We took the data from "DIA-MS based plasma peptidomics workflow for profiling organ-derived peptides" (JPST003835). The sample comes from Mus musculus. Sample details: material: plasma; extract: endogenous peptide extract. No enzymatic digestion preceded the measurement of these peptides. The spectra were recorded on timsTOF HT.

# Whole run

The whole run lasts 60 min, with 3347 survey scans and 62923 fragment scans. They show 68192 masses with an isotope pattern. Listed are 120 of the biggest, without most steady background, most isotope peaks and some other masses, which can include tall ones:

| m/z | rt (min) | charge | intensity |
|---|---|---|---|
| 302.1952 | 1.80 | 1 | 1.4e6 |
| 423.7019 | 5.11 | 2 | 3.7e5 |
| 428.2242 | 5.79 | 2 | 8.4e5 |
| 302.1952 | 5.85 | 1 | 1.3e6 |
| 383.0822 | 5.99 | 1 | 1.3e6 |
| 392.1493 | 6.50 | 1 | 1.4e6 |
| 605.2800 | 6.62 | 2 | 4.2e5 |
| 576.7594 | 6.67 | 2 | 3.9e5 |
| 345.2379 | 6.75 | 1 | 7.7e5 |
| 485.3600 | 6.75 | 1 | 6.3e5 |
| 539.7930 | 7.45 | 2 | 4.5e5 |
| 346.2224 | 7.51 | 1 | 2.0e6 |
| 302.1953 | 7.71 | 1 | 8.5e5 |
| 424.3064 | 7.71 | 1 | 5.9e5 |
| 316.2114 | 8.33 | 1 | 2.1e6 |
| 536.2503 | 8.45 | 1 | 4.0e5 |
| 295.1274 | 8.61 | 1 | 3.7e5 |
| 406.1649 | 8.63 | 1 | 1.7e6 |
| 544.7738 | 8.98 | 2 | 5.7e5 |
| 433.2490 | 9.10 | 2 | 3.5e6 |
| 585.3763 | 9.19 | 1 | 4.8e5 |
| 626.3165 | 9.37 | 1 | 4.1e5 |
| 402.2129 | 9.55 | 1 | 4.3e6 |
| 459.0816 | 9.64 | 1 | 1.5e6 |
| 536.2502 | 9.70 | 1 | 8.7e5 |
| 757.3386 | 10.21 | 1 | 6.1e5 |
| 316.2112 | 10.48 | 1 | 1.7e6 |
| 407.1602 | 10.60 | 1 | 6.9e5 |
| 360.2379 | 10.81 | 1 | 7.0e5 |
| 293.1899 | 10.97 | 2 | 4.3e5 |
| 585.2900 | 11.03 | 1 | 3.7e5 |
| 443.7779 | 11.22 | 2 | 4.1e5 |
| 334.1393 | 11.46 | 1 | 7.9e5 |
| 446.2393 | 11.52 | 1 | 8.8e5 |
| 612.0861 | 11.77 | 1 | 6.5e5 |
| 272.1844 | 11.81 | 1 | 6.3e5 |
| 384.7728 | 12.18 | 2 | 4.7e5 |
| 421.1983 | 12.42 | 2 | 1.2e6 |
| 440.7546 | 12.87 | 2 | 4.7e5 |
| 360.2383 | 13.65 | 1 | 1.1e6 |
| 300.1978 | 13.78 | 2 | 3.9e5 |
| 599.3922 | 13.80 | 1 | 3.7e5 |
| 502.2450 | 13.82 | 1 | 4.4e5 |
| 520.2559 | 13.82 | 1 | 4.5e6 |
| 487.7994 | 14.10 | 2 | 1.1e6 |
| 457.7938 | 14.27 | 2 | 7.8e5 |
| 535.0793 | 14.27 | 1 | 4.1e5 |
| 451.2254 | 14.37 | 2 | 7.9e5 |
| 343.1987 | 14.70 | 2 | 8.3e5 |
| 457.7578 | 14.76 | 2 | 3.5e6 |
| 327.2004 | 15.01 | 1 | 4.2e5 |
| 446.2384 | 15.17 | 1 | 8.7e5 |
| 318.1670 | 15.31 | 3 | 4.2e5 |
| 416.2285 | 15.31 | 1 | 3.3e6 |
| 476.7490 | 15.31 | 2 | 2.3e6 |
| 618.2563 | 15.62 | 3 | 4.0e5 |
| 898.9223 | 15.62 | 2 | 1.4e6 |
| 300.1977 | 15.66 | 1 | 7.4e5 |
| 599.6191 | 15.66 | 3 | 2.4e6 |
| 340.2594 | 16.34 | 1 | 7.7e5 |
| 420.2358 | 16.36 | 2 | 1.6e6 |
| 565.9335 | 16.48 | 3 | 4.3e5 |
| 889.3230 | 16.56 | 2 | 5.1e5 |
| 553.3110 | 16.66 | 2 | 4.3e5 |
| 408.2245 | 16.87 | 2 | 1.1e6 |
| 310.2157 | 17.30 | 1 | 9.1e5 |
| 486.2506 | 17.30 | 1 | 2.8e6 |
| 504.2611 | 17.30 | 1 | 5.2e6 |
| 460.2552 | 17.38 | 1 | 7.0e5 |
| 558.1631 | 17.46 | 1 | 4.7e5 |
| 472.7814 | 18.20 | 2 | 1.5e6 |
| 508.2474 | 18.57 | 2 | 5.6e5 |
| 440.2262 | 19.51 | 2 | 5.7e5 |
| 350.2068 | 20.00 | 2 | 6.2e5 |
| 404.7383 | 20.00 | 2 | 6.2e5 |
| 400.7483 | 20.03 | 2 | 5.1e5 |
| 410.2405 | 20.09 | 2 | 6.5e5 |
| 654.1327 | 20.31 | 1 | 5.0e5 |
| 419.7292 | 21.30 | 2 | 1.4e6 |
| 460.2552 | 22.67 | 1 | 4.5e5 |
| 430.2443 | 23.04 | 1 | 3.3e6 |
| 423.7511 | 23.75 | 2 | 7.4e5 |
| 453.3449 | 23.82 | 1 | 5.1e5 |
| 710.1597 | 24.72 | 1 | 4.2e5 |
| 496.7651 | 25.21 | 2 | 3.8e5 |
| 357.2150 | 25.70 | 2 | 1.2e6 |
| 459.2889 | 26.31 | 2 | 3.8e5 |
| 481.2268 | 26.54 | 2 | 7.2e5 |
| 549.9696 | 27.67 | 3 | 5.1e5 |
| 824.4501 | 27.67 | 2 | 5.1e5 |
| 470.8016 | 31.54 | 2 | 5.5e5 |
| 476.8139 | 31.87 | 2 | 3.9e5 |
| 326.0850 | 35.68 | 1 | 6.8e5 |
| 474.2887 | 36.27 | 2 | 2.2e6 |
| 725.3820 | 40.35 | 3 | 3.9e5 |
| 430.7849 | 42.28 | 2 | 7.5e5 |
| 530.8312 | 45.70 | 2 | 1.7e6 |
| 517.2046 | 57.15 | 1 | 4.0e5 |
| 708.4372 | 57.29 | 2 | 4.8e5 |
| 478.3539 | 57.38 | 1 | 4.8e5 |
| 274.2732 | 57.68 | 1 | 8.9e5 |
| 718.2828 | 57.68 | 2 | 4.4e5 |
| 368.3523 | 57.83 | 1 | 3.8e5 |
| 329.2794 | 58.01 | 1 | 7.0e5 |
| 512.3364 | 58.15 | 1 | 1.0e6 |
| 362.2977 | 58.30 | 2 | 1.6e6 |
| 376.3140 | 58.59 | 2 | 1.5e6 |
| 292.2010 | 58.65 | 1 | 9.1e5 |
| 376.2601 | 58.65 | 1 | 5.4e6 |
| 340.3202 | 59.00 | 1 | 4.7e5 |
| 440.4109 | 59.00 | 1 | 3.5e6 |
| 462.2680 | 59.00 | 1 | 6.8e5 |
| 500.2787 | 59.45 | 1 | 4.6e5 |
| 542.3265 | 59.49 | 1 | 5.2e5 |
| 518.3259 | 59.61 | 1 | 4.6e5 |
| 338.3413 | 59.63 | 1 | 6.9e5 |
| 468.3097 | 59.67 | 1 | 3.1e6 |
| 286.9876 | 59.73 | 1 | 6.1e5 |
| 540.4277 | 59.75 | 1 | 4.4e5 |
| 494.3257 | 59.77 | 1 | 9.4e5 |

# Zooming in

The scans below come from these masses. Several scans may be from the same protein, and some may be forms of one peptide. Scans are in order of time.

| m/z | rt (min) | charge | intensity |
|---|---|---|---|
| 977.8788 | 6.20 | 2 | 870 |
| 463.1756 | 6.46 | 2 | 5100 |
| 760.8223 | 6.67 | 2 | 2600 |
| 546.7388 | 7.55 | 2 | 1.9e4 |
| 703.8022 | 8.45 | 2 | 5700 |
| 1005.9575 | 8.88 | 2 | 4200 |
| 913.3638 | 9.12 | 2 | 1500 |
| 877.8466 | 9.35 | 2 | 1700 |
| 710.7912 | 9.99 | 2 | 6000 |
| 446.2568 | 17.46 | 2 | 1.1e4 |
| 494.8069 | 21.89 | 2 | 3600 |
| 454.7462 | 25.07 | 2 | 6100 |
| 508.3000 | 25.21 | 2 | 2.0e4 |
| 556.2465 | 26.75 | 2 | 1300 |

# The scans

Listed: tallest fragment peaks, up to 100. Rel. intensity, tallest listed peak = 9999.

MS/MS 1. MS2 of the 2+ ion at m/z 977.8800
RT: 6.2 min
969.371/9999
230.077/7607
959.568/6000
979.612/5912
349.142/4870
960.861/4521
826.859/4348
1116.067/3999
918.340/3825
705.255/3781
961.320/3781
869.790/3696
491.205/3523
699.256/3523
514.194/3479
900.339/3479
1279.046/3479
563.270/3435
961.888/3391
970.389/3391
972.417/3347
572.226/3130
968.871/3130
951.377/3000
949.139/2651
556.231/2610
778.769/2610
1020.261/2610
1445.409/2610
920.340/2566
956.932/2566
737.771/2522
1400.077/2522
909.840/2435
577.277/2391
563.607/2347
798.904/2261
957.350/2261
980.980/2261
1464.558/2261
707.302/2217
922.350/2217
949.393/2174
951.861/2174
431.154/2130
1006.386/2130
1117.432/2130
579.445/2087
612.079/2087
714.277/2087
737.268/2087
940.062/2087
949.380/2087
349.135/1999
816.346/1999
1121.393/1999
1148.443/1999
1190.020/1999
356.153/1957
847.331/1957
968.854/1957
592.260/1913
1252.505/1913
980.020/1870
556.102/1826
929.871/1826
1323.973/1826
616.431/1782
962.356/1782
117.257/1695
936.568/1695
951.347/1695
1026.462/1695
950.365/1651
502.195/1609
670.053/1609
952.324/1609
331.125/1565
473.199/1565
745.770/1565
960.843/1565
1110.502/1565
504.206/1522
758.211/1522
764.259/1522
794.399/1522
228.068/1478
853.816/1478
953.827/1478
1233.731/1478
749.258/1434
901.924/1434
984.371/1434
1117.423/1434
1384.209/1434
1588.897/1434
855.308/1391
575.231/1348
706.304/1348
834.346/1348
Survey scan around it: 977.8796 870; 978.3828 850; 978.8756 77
Best match: NDNSTGDNTSDQNSGVDNT
Chance of being right: 90%
Protein: Mucin-like protein 2 (Mucl2, P02815)
Fragment assignments: 349.135: y3; 592.260: y6; 706.304: y7; 834.346: y8; 949.380: y9; 230.077: b2; 431.154: b4; 1006.386: b10; 1121.393: b11; 331.125: y3-H2O; 575.231: y6-NH3; 816.346: y8-H2O; 514.194: b5-H2O; 968.871: p-H2O^2+; 969.371: p-NH3^2+

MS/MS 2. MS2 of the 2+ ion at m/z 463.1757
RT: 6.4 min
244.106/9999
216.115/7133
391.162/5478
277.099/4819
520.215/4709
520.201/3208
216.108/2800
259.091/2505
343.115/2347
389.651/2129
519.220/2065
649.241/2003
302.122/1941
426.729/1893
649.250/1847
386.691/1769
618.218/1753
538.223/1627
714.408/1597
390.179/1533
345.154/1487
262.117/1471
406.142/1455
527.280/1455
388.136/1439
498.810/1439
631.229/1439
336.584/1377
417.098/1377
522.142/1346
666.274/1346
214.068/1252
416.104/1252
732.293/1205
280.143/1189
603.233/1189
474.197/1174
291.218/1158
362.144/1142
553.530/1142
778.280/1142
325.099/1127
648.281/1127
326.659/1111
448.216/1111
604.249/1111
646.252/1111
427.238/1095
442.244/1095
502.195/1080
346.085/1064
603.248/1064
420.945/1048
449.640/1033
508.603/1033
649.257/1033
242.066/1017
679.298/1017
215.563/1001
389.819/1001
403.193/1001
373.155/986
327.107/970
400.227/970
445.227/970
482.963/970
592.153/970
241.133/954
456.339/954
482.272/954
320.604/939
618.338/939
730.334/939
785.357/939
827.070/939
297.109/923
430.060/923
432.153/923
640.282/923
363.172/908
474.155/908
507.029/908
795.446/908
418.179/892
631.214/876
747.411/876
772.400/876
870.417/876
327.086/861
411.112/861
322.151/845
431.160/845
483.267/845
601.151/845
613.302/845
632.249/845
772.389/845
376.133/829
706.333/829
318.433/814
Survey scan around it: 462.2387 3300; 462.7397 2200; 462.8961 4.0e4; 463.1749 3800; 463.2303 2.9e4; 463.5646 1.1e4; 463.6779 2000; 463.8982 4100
Best match: unidentified

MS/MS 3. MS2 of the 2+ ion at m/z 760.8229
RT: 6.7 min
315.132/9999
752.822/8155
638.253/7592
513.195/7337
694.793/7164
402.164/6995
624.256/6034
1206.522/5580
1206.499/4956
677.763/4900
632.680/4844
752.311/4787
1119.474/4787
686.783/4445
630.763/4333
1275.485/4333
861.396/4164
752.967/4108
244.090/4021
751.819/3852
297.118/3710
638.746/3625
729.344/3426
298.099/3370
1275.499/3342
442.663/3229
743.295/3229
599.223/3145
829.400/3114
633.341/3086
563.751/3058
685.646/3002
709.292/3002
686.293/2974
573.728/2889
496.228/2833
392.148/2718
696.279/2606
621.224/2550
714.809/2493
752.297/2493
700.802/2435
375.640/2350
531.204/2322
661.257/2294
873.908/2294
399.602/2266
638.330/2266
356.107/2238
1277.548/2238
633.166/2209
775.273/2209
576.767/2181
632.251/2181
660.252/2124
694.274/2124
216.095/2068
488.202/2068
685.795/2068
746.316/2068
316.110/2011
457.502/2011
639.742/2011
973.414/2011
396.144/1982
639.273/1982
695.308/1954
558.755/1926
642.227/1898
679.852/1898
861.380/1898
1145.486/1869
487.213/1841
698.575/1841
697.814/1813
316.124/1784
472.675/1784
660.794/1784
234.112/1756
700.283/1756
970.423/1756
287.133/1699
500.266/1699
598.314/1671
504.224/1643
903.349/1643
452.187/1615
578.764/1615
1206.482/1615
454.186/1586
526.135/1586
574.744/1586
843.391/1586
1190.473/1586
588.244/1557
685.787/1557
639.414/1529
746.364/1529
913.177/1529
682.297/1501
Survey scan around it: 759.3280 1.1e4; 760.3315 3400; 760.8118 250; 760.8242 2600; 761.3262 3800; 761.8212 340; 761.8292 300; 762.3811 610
Best match: NEASEEDNKEELN
Chance of being right: 99%
Protein: Mucin-like protein 2 (Mucl2, P02815)
Fragment assignments: 504.224: y4; 746.364: y6; 861.396: y7; 1119.474: y9; 1206.522: y10; 1277.548: y11; 639.273: y11^2+; 244.090: b2; 315.132: b3; 402.164: b4; 531.204: b5; 660.252: b6; 775.273: b7; 573.728: b10^2+; 1275.499: b11; 638.253: b11^2+; 694.793: b12^2+; 487.213: y4-NH3; 729.344: y6-NH3; 843.391: y7-H2O; 973.414: y8-NH3; 630.763: y11-NH3^2+; 297.118: b3-H2O; 298.099: b3-NH3; 513.195: b5-H2O; 642.227: b6-H2O; 685.787: b12-H2O^2+; 686.293: b12-NH3^2+; 216.095: a2; 287.133: a3; 632.251: a6; 751.819: p-H2O^2+; 752.311: p-NH3^2+

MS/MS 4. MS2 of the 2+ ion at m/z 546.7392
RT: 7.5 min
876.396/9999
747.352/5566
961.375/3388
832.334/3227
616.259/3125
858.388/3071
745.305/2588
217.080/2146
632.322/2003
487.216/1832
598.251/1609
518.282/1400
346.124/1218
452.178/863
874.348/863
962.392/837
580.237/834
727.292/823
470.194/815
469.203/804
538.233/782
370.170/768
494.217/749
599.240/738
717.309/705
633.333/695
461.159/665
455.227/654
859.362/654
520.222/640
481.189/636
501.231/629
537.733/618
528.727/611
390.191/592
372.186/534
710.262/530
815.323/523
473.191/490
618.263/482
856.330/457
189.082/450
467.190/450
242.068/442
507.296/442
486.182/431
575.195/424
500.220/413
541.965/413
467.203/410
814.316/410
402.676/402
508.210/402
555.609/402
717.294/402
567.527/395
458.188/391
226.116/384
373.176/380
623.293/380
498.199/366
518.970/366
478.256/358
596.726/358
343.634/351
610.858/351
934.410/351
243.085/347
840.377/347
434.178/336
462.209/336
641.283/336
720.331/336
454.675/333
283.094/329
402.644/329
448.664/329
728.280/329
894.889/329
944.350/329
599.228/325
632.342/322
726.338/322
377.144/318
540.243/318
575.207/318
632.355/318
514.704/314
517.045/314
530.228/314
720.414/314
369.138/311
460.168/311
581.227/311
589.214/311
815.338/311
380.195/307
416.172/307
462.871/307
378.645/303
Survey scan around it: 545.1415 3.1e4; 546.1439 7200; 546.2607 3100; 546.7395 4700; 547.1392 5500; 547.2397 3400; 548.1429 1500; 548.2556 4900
Best match: SEEDNKEEL
Chance of being right: 99%
Protein: Mucin-like protein 2 (Mucl2, P02815)
Fragment assignments: 390.191: y3; 518.282: y4; 632.322: y5; 747.352: y6; 876.396: y7; 217.080: b2; 346.124: b3; 461.159: b4; 575.195: b5; 832.334: b7; 961.375: b8; 481.189: b8^2+; 858.388: y7-H2O; 859.362: y7-NH3; 494.217: y8-H2O^2+; 343.634: b6-NH3^2+; 814.316: b7-H2O; 944.350: b8-NH3; 537.733: p-H2O^2+; 538.233: p-NH3^2+; 372.186: NKE internal; 487.216: EDNK internal; 501.231: NKEE internal

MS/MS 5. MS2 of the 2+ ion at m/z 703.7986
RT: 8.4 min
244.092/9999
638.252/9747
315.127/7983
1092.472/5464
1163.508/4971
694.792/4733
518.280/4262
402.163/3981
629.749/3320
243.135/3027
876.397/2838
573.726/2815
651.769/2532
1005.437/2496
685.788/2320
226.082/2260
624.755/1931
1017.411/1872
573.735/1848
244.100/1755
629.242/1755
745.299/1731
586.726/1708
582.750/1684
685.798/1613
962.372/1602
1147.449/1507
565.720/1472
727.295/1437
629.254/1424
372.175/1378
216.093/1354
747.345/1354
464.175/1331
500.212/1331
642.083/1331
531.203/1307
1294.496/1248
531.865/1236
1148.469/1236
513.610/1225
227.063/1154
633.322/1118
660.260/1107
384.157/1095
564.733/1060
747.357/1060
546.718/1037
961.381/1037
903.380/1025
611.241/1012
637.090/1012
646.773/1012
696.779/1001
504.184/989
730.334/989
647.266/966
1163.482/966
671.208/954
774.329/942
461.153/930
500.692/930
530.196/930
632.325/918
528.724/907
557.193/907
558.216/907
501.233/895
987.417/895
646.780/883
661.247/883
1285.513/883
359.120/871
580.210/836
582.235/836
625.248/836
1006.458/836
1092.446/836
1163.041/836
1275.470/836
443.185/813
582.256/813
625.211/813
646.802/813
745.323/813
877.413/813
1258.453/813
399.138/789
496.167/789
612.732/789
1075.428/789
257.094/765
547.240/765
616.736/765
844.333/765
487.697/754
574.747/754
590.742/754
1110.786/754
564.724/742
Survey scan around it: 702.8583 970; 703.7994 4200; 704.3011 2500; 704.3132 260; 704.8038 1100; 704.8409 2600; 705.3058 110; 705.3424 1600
Relative to scan 3, the neutral mass is about 114.05 Da lighter. The peaks in common include scan 3's b2, b3, b4, b5, b10^2+ and b11^2+. Shifted by that mass: scan 3's y6 to 632.325 (y5 here), y7 to 747.357 (y6 here), y9 to 1005.437 (y8 here), y10 to 1092.472 (y9 here), y11 to 1163.508 (y10 here).
Best match: NEASEEDNKEEL
Chance of being right: 99%
Protein: Mucin-like protein 2 (Mucl2, P02815)
Fragment assignments: 518.280: y4; 632.325: y5; 747.357: y6; 876.397: y7; 1005.437: y8; 1092.472: y9; 1163.508: y10; 582.256: y10^2+; 646.780: y11^2+; 244.092: b2; 315.127: b3; 402.163: b4; 531.203: b5; 1017.411: b9; 573.735: b10^2+; 638.252: b11^2+; 243.135: y2-H2O; 372.175: y3-H2O; 730.334: y6-NH3; 987.417: y8-H2O; 1075.428: y9-NH3; 226.082: b2-H2O; 227.063: b2-NH3; 384.157: b4-H2O; 500.212: b9-H2O^2+; 500.692: b9-NH3^2+; 564.724: b10-H2O^2+; 1258.453: b11-NH3; 629.242: b11-H2O^2+; 629.749: b11-NH3^2+; 694.792: p-H2O^2+; 359.120: EDN internal; 461.153: SEED internal; 501.233: NKEE internal

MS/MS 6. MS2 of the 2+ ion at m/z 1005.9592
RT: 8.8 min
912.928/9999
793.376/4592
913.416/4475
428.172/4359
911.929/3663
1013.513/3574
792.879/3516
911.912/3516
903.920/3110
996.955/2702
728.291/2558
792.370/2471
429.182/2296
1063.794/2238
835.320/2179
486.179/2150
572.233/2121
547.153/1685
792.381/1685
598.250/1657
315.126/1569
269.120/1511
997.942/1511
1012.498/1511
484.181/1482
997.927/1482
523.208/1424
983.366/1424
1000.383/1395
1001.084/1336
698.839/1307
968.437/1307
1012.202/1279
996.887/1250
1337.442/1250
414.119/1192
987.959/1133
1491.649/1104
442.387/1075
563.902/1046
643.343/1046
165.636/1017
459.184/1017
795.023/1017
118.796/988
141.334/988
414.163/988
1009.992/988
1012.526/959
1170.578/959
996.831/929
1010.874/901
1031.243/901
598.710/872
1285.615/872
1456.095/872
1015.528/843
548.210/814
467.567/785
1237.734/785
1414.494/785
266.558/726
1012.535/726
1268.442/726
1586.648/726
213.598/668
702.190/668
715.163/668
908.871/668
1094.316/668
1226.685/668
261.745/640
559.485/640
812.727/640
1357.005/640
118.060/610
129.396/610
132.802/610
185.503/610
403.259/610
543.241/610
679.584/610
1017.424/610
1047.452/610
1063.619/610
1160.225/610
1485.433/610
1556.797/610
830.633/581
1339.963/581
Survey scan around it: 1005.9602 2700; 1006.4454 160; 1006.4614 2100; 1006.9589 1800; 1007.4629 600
Best match: not identified

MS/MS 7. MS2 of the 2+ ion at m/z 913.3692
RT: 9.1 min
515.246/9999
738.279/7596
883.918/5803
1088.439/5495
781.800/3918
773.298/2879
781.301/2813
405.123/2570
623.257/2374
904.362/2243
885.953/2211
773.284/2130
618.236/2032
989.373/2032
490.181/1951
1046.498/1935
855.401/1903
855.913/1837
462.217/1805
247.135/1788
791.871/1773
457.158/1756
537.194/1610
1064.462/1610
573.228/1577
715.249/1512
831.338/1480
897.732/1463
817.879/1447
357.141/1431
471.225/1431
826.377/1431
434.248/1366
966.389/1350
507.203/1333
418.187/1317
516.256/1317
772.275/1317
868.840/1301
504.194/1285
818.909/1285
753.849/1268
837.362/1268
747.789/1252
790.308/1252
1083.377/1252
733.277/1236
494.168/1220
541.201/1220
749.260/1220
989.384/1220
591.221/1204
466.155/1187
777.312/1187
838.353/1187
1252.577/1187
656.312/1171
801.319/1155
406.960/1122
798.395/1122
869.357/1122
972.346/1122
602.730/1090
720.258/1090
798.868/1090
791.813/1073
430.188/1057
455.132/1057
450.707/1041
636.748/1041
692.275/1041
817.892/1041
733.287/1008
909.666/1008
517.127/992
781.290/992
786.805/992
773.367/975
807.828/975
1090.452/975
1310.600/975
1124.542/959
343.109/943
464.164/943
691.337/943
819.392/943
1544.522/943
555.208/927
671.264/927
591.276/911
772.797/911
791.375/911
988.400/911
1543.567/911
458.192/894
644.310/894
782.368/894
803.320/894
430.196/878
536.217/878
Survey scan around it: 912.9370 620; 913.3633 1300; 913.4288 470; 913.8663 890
Best match: ADSTDQNQEVDSSDSVE
Chance of being right: 90%
Protein: Mucin-like protein 2 (Mucl2, P02815)
Fragment assignments: 536.217: y5; 623.257: y6; 738.279: y7; 837.362: y8; 966.389: y9; 490.181: b5; 618.236: b6; 989.384: b9; 1088.439: b10; 720.258: y7-H2O; 357.141: b4-H2O; 715.249: b7-NH3; 972.346: b9-NH3; 904.362: p-H2O^2+

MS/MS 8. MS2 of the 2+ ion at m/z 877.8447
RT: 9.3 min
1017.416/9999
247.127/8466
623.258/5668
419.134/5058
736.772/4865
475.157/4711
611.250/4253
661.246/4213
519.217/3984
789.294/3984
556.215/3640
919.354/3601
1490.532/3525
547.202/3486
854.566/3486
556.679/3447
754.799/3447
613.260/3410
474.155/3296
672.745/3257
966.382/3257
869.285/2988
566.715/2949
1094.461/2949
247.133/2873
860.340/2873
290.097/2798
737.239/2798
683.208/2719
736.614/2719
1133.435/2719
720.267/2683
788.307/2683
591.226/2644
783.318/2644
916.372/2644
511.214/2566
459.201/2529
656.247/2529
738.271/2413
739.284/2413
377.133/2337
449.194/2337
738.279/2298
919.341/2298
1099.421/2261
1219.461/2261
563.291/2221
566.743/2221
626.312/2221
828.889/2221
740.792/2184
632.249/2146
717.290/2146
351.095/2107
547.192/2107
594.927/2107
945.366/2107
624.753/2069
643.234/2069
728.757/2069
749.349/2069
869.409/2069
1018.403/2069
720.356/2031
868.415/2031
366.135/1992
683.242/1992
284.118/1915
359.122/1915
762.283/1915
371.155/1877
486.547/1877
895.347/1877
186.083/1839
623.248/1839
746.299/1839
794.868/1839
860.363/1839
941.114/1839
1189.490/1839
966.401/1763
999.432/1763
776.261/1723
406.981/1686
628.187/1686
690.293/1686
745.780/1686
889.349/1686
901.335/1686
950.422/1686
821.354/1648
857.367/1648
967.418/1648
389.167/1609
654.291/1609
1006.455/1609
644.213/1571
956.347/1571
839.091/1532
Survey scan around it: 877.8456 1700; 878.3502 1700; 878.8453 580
Against scan 7, the neutral mass is about 71.05 Da lighter. Recurring here: scan 7's y6, y7 and y9. Shifted by that mass: that scan's b5 to 419.134 (b4 here).
Best match: DSTDQNQEVDSSDSVE
Chance of being right: 99%
Protein: Mucin-like protein 2 (Mucl2, P02815)
Fragment assignments: 247.127: y2; 449.194: y4; 623.248: y6; 738.279: y7; 966.382: y9; 1094.461: y10; 419.134: b4; 547.202: b5; 661.246: b6; 789.294: b7; 1017.416: b9; 1219.461: b11; 720.267: y7-H2O; 643.234: b6-H2O; 644.213: b6-NH3; 1490.532: b14-H2O; 290.097: DSS internal; 389.167: VDSS internal

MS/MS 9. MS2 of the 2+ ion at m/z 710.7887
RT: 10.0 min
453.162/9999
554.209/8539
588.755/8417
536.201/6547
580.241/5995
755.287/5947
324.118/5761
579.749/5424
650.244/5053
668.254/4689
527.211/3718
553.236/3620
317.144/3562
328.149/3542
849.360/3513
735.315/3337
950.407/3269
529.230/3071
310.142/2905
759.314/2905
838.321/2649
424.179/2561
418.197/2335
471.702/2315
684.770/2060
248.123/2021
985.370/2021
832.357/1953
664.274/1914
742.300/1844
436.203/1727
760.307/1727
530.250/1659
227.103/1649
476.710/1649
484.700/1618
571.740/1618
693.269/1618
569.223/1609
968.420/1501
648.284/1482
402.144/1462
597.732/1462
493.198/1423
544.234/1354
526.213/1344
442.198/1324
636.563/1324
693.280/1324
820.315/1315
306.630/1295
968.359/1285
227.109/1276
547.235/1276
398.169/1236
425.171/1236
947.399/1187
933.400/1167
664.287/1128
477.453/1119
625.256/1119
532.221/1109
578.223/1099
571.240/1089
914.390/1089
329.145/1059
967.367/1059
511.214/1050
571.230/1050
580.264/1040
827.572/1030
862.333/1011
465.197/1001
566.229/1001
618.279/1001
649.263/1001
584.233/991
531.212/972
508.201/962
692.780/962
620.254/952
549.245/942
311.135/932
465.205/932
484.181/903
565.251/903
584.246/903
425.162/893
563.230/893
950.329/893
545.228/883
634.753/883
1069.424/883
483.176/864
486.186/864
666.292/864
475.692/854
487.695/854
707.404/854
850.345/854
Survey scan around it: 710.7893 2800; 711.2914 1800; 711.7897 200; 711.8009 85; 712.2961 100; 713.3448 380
Best match: [Gln->pyro-Glu]-QDPETNSTETSGTA
Chance of being right: 99%
Protein: Mucin-like protein 2 (Mucl2, P02815)
Fragment assignments: 248.123: y3; 436.203: y5; 565.251: y6; 666.292: y7; 968.420: y10; 324.118: b3; 453.162: b4; 554.209: b5; 668.254: b6; 755.287: b7; 985.370: b9; 317.144: y4-H2O; 418.197: y5-H2O; 547.235: y6-H2O; 648.284: y7-H2O; 735.315: y8-H2O; 849.360: y9-H2O; 850.345: y9-NH3; 950.407: y10-H2O; 536.201: b5-H2O; 650.244: b6-H2O; 838.321: b8-H2O; 967.367: b9-H2O; 968.359: b9-NH3; 526.213: a5; 310.142: PET-H2O internal; 328.149: PET internal

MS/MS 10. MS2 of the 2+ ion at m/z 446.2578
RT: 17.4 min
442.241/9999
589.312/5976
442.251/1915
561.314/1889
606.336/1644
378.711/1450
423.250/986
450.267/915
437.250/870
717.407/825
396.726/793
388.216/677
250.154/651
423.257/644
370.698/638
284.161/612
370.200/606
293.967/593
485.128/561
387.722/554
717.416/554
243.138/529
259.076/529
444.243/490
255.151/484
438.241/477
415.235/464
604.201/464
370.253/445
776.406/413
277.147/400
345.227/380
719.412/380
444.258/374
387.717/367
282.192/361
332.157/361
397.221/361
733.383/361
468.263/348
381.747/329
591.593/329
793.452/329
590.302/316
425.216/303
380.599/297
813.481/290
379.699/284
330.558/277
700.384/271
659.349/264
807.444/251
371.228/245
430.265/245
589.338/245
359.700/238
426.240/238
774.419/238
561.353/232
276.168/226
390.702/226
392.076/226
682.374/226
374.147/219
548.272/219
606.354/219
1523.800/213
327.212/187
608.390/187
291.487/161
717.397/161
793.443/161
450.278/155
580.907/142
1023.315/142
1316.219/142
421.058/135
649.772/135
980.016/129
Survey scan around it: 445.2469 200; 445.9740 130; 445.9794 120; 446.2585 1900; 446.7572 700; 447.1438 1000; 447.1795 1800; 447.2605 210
Best match: RGIDFKGV
Chance of being right: 98%
Protein: Probable ATP-dependent RNA helicase DDX52 (Ddx52, Q8K301)
Fragment assignments: 450.267: y4; 327.212: b3; 442.241: b4; 589.312: b5; 717.407: b6; 774.419: b7; 387.717: b7^2+; 548.272: y5-NH3; 717.397: y7-H2O; 425.216: b4-NH3; 700.384: b6-NH3; 378.711: b7-H2O^2+; 561.314: a5; 437.250: p-H2O^2+

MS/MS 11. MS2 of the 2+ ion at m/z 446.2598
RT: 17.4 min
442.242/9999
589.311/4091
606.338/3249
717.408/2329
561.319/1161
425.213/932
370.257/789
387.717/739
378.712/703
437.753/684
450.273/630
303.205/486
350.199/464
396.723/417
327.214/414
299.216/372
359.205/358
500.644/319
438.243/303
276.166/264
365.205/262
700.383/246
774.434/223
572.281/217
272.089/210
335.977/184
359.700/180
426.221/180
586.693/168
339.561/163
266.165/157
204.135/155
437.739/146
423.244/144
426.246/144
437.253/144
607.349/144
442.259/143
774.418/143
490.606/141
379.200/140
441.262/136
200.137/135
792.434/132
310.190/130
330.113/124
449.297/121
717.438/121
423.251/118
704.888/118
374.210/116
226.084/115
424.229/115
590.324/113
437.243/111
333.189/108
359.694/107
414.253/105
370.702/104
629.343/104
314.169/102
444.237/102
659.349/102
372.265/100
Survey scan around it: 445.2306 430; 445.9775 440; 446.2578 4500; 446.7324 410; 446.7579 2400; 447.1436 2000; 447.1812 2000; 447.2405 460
The same precursor as scan 10 and at about the same time. Shared peaks include scan 10's b3, b4, b5, b6, b7, b7^2+ and y4.
Best match: RGIDFKGV
Chance of being right: 90%
Protein: Probable ATP-dependent RNA helicase DDX52 (Ddx52, Q8K301)
Fragment assignments: 303.205: y3; 450.273: y4; 327.214: b3; 442.242: b4; 589.311: b5; 717.408: b6; 359.205: b6^2+; 774.434: b7; 387.717: b7^2+; 359.694: y7-NH3^2+; 310.190: b3-NH3; 424.229: b4-H2O; 425.213: b4-NH3; 572.281: b5-NH3; 700.383: b6-NH3; 350.199: b6-H2O^2+; 378.712: b7-H2O^2+; 379.200: b7-NH3^2+; 299.216: a3; 561.319: a5; 437.253: p-H2O^2+; 437.739: p-NH3^2+

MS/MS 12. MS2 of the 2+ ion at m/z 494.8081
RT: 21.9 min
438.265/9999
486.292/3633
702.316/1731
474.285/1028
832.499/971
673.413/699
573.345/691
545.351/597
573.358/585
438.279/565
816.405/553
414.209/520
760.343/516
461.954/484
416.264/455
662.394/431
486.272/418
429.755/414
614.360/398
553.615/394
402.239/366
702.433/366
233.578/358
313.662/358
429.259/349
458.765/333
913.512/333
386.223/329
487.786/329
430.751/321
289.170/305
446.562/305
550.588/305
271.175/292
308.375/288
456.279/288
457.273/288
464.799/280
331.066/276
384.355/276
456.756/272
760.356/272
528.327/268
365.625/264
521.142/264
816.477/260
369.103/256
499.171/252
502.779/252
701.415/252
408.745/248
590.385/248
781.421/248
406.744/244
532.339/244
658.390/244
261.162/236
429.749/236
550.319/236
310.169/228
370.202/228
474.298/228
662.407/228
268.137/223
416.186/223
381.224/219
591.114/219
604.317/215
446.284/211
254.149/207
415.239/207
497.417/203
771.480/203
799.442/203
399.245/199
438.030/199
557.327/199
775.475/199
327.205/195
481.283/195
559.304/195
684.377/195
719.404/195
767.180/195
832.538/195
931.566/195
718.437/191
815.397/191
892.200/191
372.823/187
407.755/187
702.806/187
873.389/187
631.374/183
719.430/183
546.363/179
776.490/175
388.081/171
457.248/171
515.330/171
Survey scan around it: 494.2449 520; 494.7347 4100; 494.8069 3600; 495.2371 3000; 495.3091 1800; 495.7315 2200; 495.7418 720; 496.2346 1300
Best match: RGLFVQRL
Chance of being right: 98%
Protein: Interferon regulatory factor 9 (Irf9, Q61179)
Fragment assignments: 416.264: y3; 515.330: y4; 662.394: y5; 775.475: y6; 832.499: y7; 474.285: b4; 573.345: b5; 701.415: b6; 429.259: b7^2+; 271.175: y2-NH3; 456.279: b4-H2O; 457.248: b4-NH3; 684.377: b6-NH3; 446.284: a4; 673.413: a6; 486.292: p-NH3^2+

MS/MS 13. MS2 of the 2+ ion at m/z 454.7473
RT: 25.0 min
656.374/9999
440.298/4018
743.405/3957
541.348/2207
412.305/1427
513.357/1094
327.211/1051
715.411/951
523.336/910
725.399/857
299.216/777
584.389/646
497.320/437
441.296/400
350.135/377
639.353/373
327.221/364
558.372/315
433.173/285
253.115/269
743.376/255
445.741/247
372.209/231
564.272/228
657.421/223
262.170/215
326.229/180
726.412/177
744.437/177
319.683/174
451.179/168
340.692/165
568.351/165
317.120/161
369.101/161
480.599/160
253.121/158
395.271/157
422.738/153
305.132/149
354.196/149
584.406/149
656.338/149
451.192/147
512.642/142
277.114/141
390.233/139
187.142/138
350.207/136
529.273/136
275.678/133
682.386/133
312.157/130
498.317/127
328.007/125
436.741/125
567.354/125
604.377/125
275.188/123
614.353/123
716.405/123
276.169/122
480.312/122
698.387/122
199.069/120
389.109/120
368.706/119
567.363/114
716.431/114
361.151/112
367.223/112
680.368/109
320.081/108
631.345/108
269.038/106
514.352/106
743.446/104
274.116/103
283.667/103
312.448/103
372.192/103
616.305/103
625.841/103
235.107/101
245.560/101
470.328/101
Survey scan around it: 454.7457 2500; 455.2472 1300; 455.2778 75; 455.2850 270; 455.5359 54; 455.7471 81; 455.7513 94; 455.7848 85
Best match: RGIITDSF
Chance of being right: 98%
Protein: Cerebral cavernous malformations protein 2 homolog (Ccm2, Q8K2Y9)
Fragment assignments: 253.121: y2; 327.211: b3; 440.298: b4; 541.348: b5; 656.374: b6; 743.405: b7; 372.209: b7^2+; 235.107: y2-H2O; 350.135: y3-H2O; 451.179: y4-H2O; 564.272: y5-H2O; 523.336: b5-H2O; 262.170: b5-H2O^2+; 639.353: b6-NH3; 319.683: b6-H2O^2+; 725.399: b7-H2O; 299.216: a3; 412.305: a4; 715.411: a7; 445.741: p-H2O^2+

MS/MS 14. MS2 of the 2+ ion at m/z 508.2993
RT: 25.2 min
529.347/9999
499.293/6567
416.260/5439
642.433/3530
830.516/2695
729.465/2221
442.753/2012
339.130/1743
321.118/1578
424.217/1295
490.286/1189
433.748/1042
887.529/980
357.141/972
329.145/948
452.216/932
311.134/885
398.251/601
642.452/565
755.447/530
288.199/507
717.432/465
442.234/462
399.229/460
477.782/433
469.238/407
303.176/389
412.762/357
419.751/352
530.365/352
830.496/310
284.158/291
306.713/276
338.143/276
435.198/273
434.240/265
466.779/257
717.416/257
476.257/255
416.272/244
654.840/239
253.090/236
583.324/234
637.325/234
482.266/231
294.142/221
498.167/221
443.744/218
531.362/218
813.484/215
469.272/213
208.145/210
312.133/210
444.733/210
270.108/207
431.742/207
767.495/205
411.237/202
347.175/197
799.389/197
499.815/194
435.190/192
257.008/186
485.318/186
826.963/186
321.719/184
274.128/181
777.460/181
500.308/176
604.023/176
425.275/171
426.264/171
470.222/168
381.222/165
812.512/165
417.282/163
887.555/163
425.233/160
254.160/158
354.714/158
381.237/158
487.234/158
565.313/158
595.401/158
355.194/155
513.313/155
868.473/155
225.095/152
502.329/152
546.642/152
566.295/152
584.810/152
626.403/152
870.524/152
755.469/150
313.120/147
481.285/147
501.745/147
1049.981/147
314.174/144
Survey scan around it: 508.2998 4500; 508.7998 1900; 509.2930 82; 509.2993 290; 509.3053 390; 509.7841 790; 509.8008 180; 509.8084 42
Best match: QGTSLIQRL
Chance of being right: 99%
Protein: Ubiquitin carboxyl-terminal hydrolase 34 (Usp34, Q6ZQ93)
Fragment assignments: 288.199: y2; 416.260: y3; 529.347: y4; 642.433: y5; 321.719: y5^2+; 729.465: y6; 830.516: y7; 887.529: y8; 442.753: b8^2+; 398.251: y3-H2O; 399.229: y3-NH3; 812.512: y7-H2O; 813.484: y7-NH3; 270.108: b3-NH3; 357.141: b4-NH3; 469.238: b5-H2O; 470.222: b5-NH3; 433.748: b8-H2O^2+; 434.240: b8-NH3^2+; 499.293: p-H2O^2+

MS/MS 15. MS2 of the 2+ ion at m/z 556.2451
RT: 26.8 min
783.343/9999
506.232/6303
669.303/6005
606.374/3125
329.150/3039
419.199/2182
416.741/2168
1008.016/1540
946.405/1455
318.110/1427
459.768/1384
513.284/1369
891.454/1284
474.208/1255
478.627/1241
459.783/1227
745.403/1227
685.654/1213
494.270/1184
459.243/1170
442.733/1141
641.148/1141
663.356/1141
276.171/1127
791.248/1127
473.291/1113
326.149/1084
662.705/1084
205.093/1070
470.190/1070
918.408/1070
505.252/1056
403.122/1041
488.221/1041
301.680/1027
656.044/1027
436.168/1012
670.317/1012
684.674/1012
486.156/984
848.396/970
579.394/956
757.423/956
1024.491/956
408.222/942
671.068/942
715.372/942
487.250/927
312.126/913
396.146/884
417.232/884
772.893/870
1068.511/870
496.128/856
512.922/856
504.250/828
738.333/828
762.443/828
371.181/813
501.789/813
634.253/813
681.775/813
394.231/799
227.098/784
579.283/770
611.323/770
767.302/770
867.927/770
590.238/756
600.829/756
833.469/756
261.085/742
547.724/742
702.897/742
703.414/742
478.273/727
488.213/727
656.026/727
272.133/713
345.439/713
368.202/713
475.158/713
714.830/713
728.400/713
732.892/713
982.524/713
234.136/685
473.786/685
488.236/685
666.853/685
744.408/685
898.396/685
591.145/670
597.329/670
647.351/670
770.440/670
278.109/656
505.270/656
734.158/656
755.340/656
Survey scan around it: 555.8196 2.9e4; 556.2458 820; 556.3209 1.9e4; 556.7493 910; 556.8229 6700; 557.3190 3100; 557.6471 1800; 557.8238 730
Best match: RDFSYNYF
Chance of being right: 99%
Protein: Ribonucleoside-diphosphate reductase large subunit (Rrm1, P07742)
Fragment assignments: 329.150: y2; 272.133: b2; 419.199: b3; 506.232: b4; 669.303: b5; 783.343: b6; 946.405: b7; 488.221: b4-H2O; 326.149: b5-H2O^2+; 918.408: a7; 547.724: p-NH3^2+

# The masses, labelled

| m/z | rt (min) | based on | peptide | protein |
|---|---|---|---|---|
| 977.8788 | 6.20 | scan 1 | NDNSTGDNTSDQNSGVDNT | Mucl2 |
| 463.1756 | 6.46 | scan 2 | unknown | - |
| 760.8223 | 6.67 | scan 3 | NEASEEDNKEELN | Mucl2 |
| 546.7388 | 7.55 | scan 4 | SEEDNKEEL | Mucl2 |
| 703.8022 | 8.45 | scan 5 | NEASEEDNKEEL | Mucl2 |
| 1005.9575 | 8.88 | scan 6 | unknown | - |
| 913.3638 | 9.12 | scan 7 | ADSTDQNQEVDSSDSVE | Mucl2 |
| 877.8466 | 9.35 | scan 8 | DSTDQNQEVDSSDSVE | Mucl2 |
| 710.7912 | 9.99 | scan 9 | [Gln->pyro-Glu]-QDPETNSTETSGTA | Mucl2 |
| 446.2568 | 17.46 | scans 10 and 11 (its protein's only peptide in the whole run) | RGIDFKGV | Ddx52 (rests on one peptide) |
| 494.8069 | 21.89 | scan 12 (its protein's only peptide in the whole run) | RGLFVQRL | Irf9 (rests on one peptide) |
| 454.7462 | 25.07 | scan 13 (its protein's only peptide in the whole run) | RGIITDSF | Ccm2 (rests on one peptide) |
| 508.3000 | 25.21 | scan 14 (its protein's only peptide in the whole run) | QGTSLIQRL | Usp34 (rests on one peptide) |
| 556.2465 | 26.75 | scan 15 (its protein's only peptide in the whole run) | RDFSYNYF | Rrm1 (rests on one peptide) |

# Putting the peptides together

- Scans 1, 3, 4, 5, 7, 8 and 9: 7 peptides of Mucin-like protein 2 (Mucl2, P02815). These scans cover residues 20-33, 46-62 and 75-105 of its 138 residues.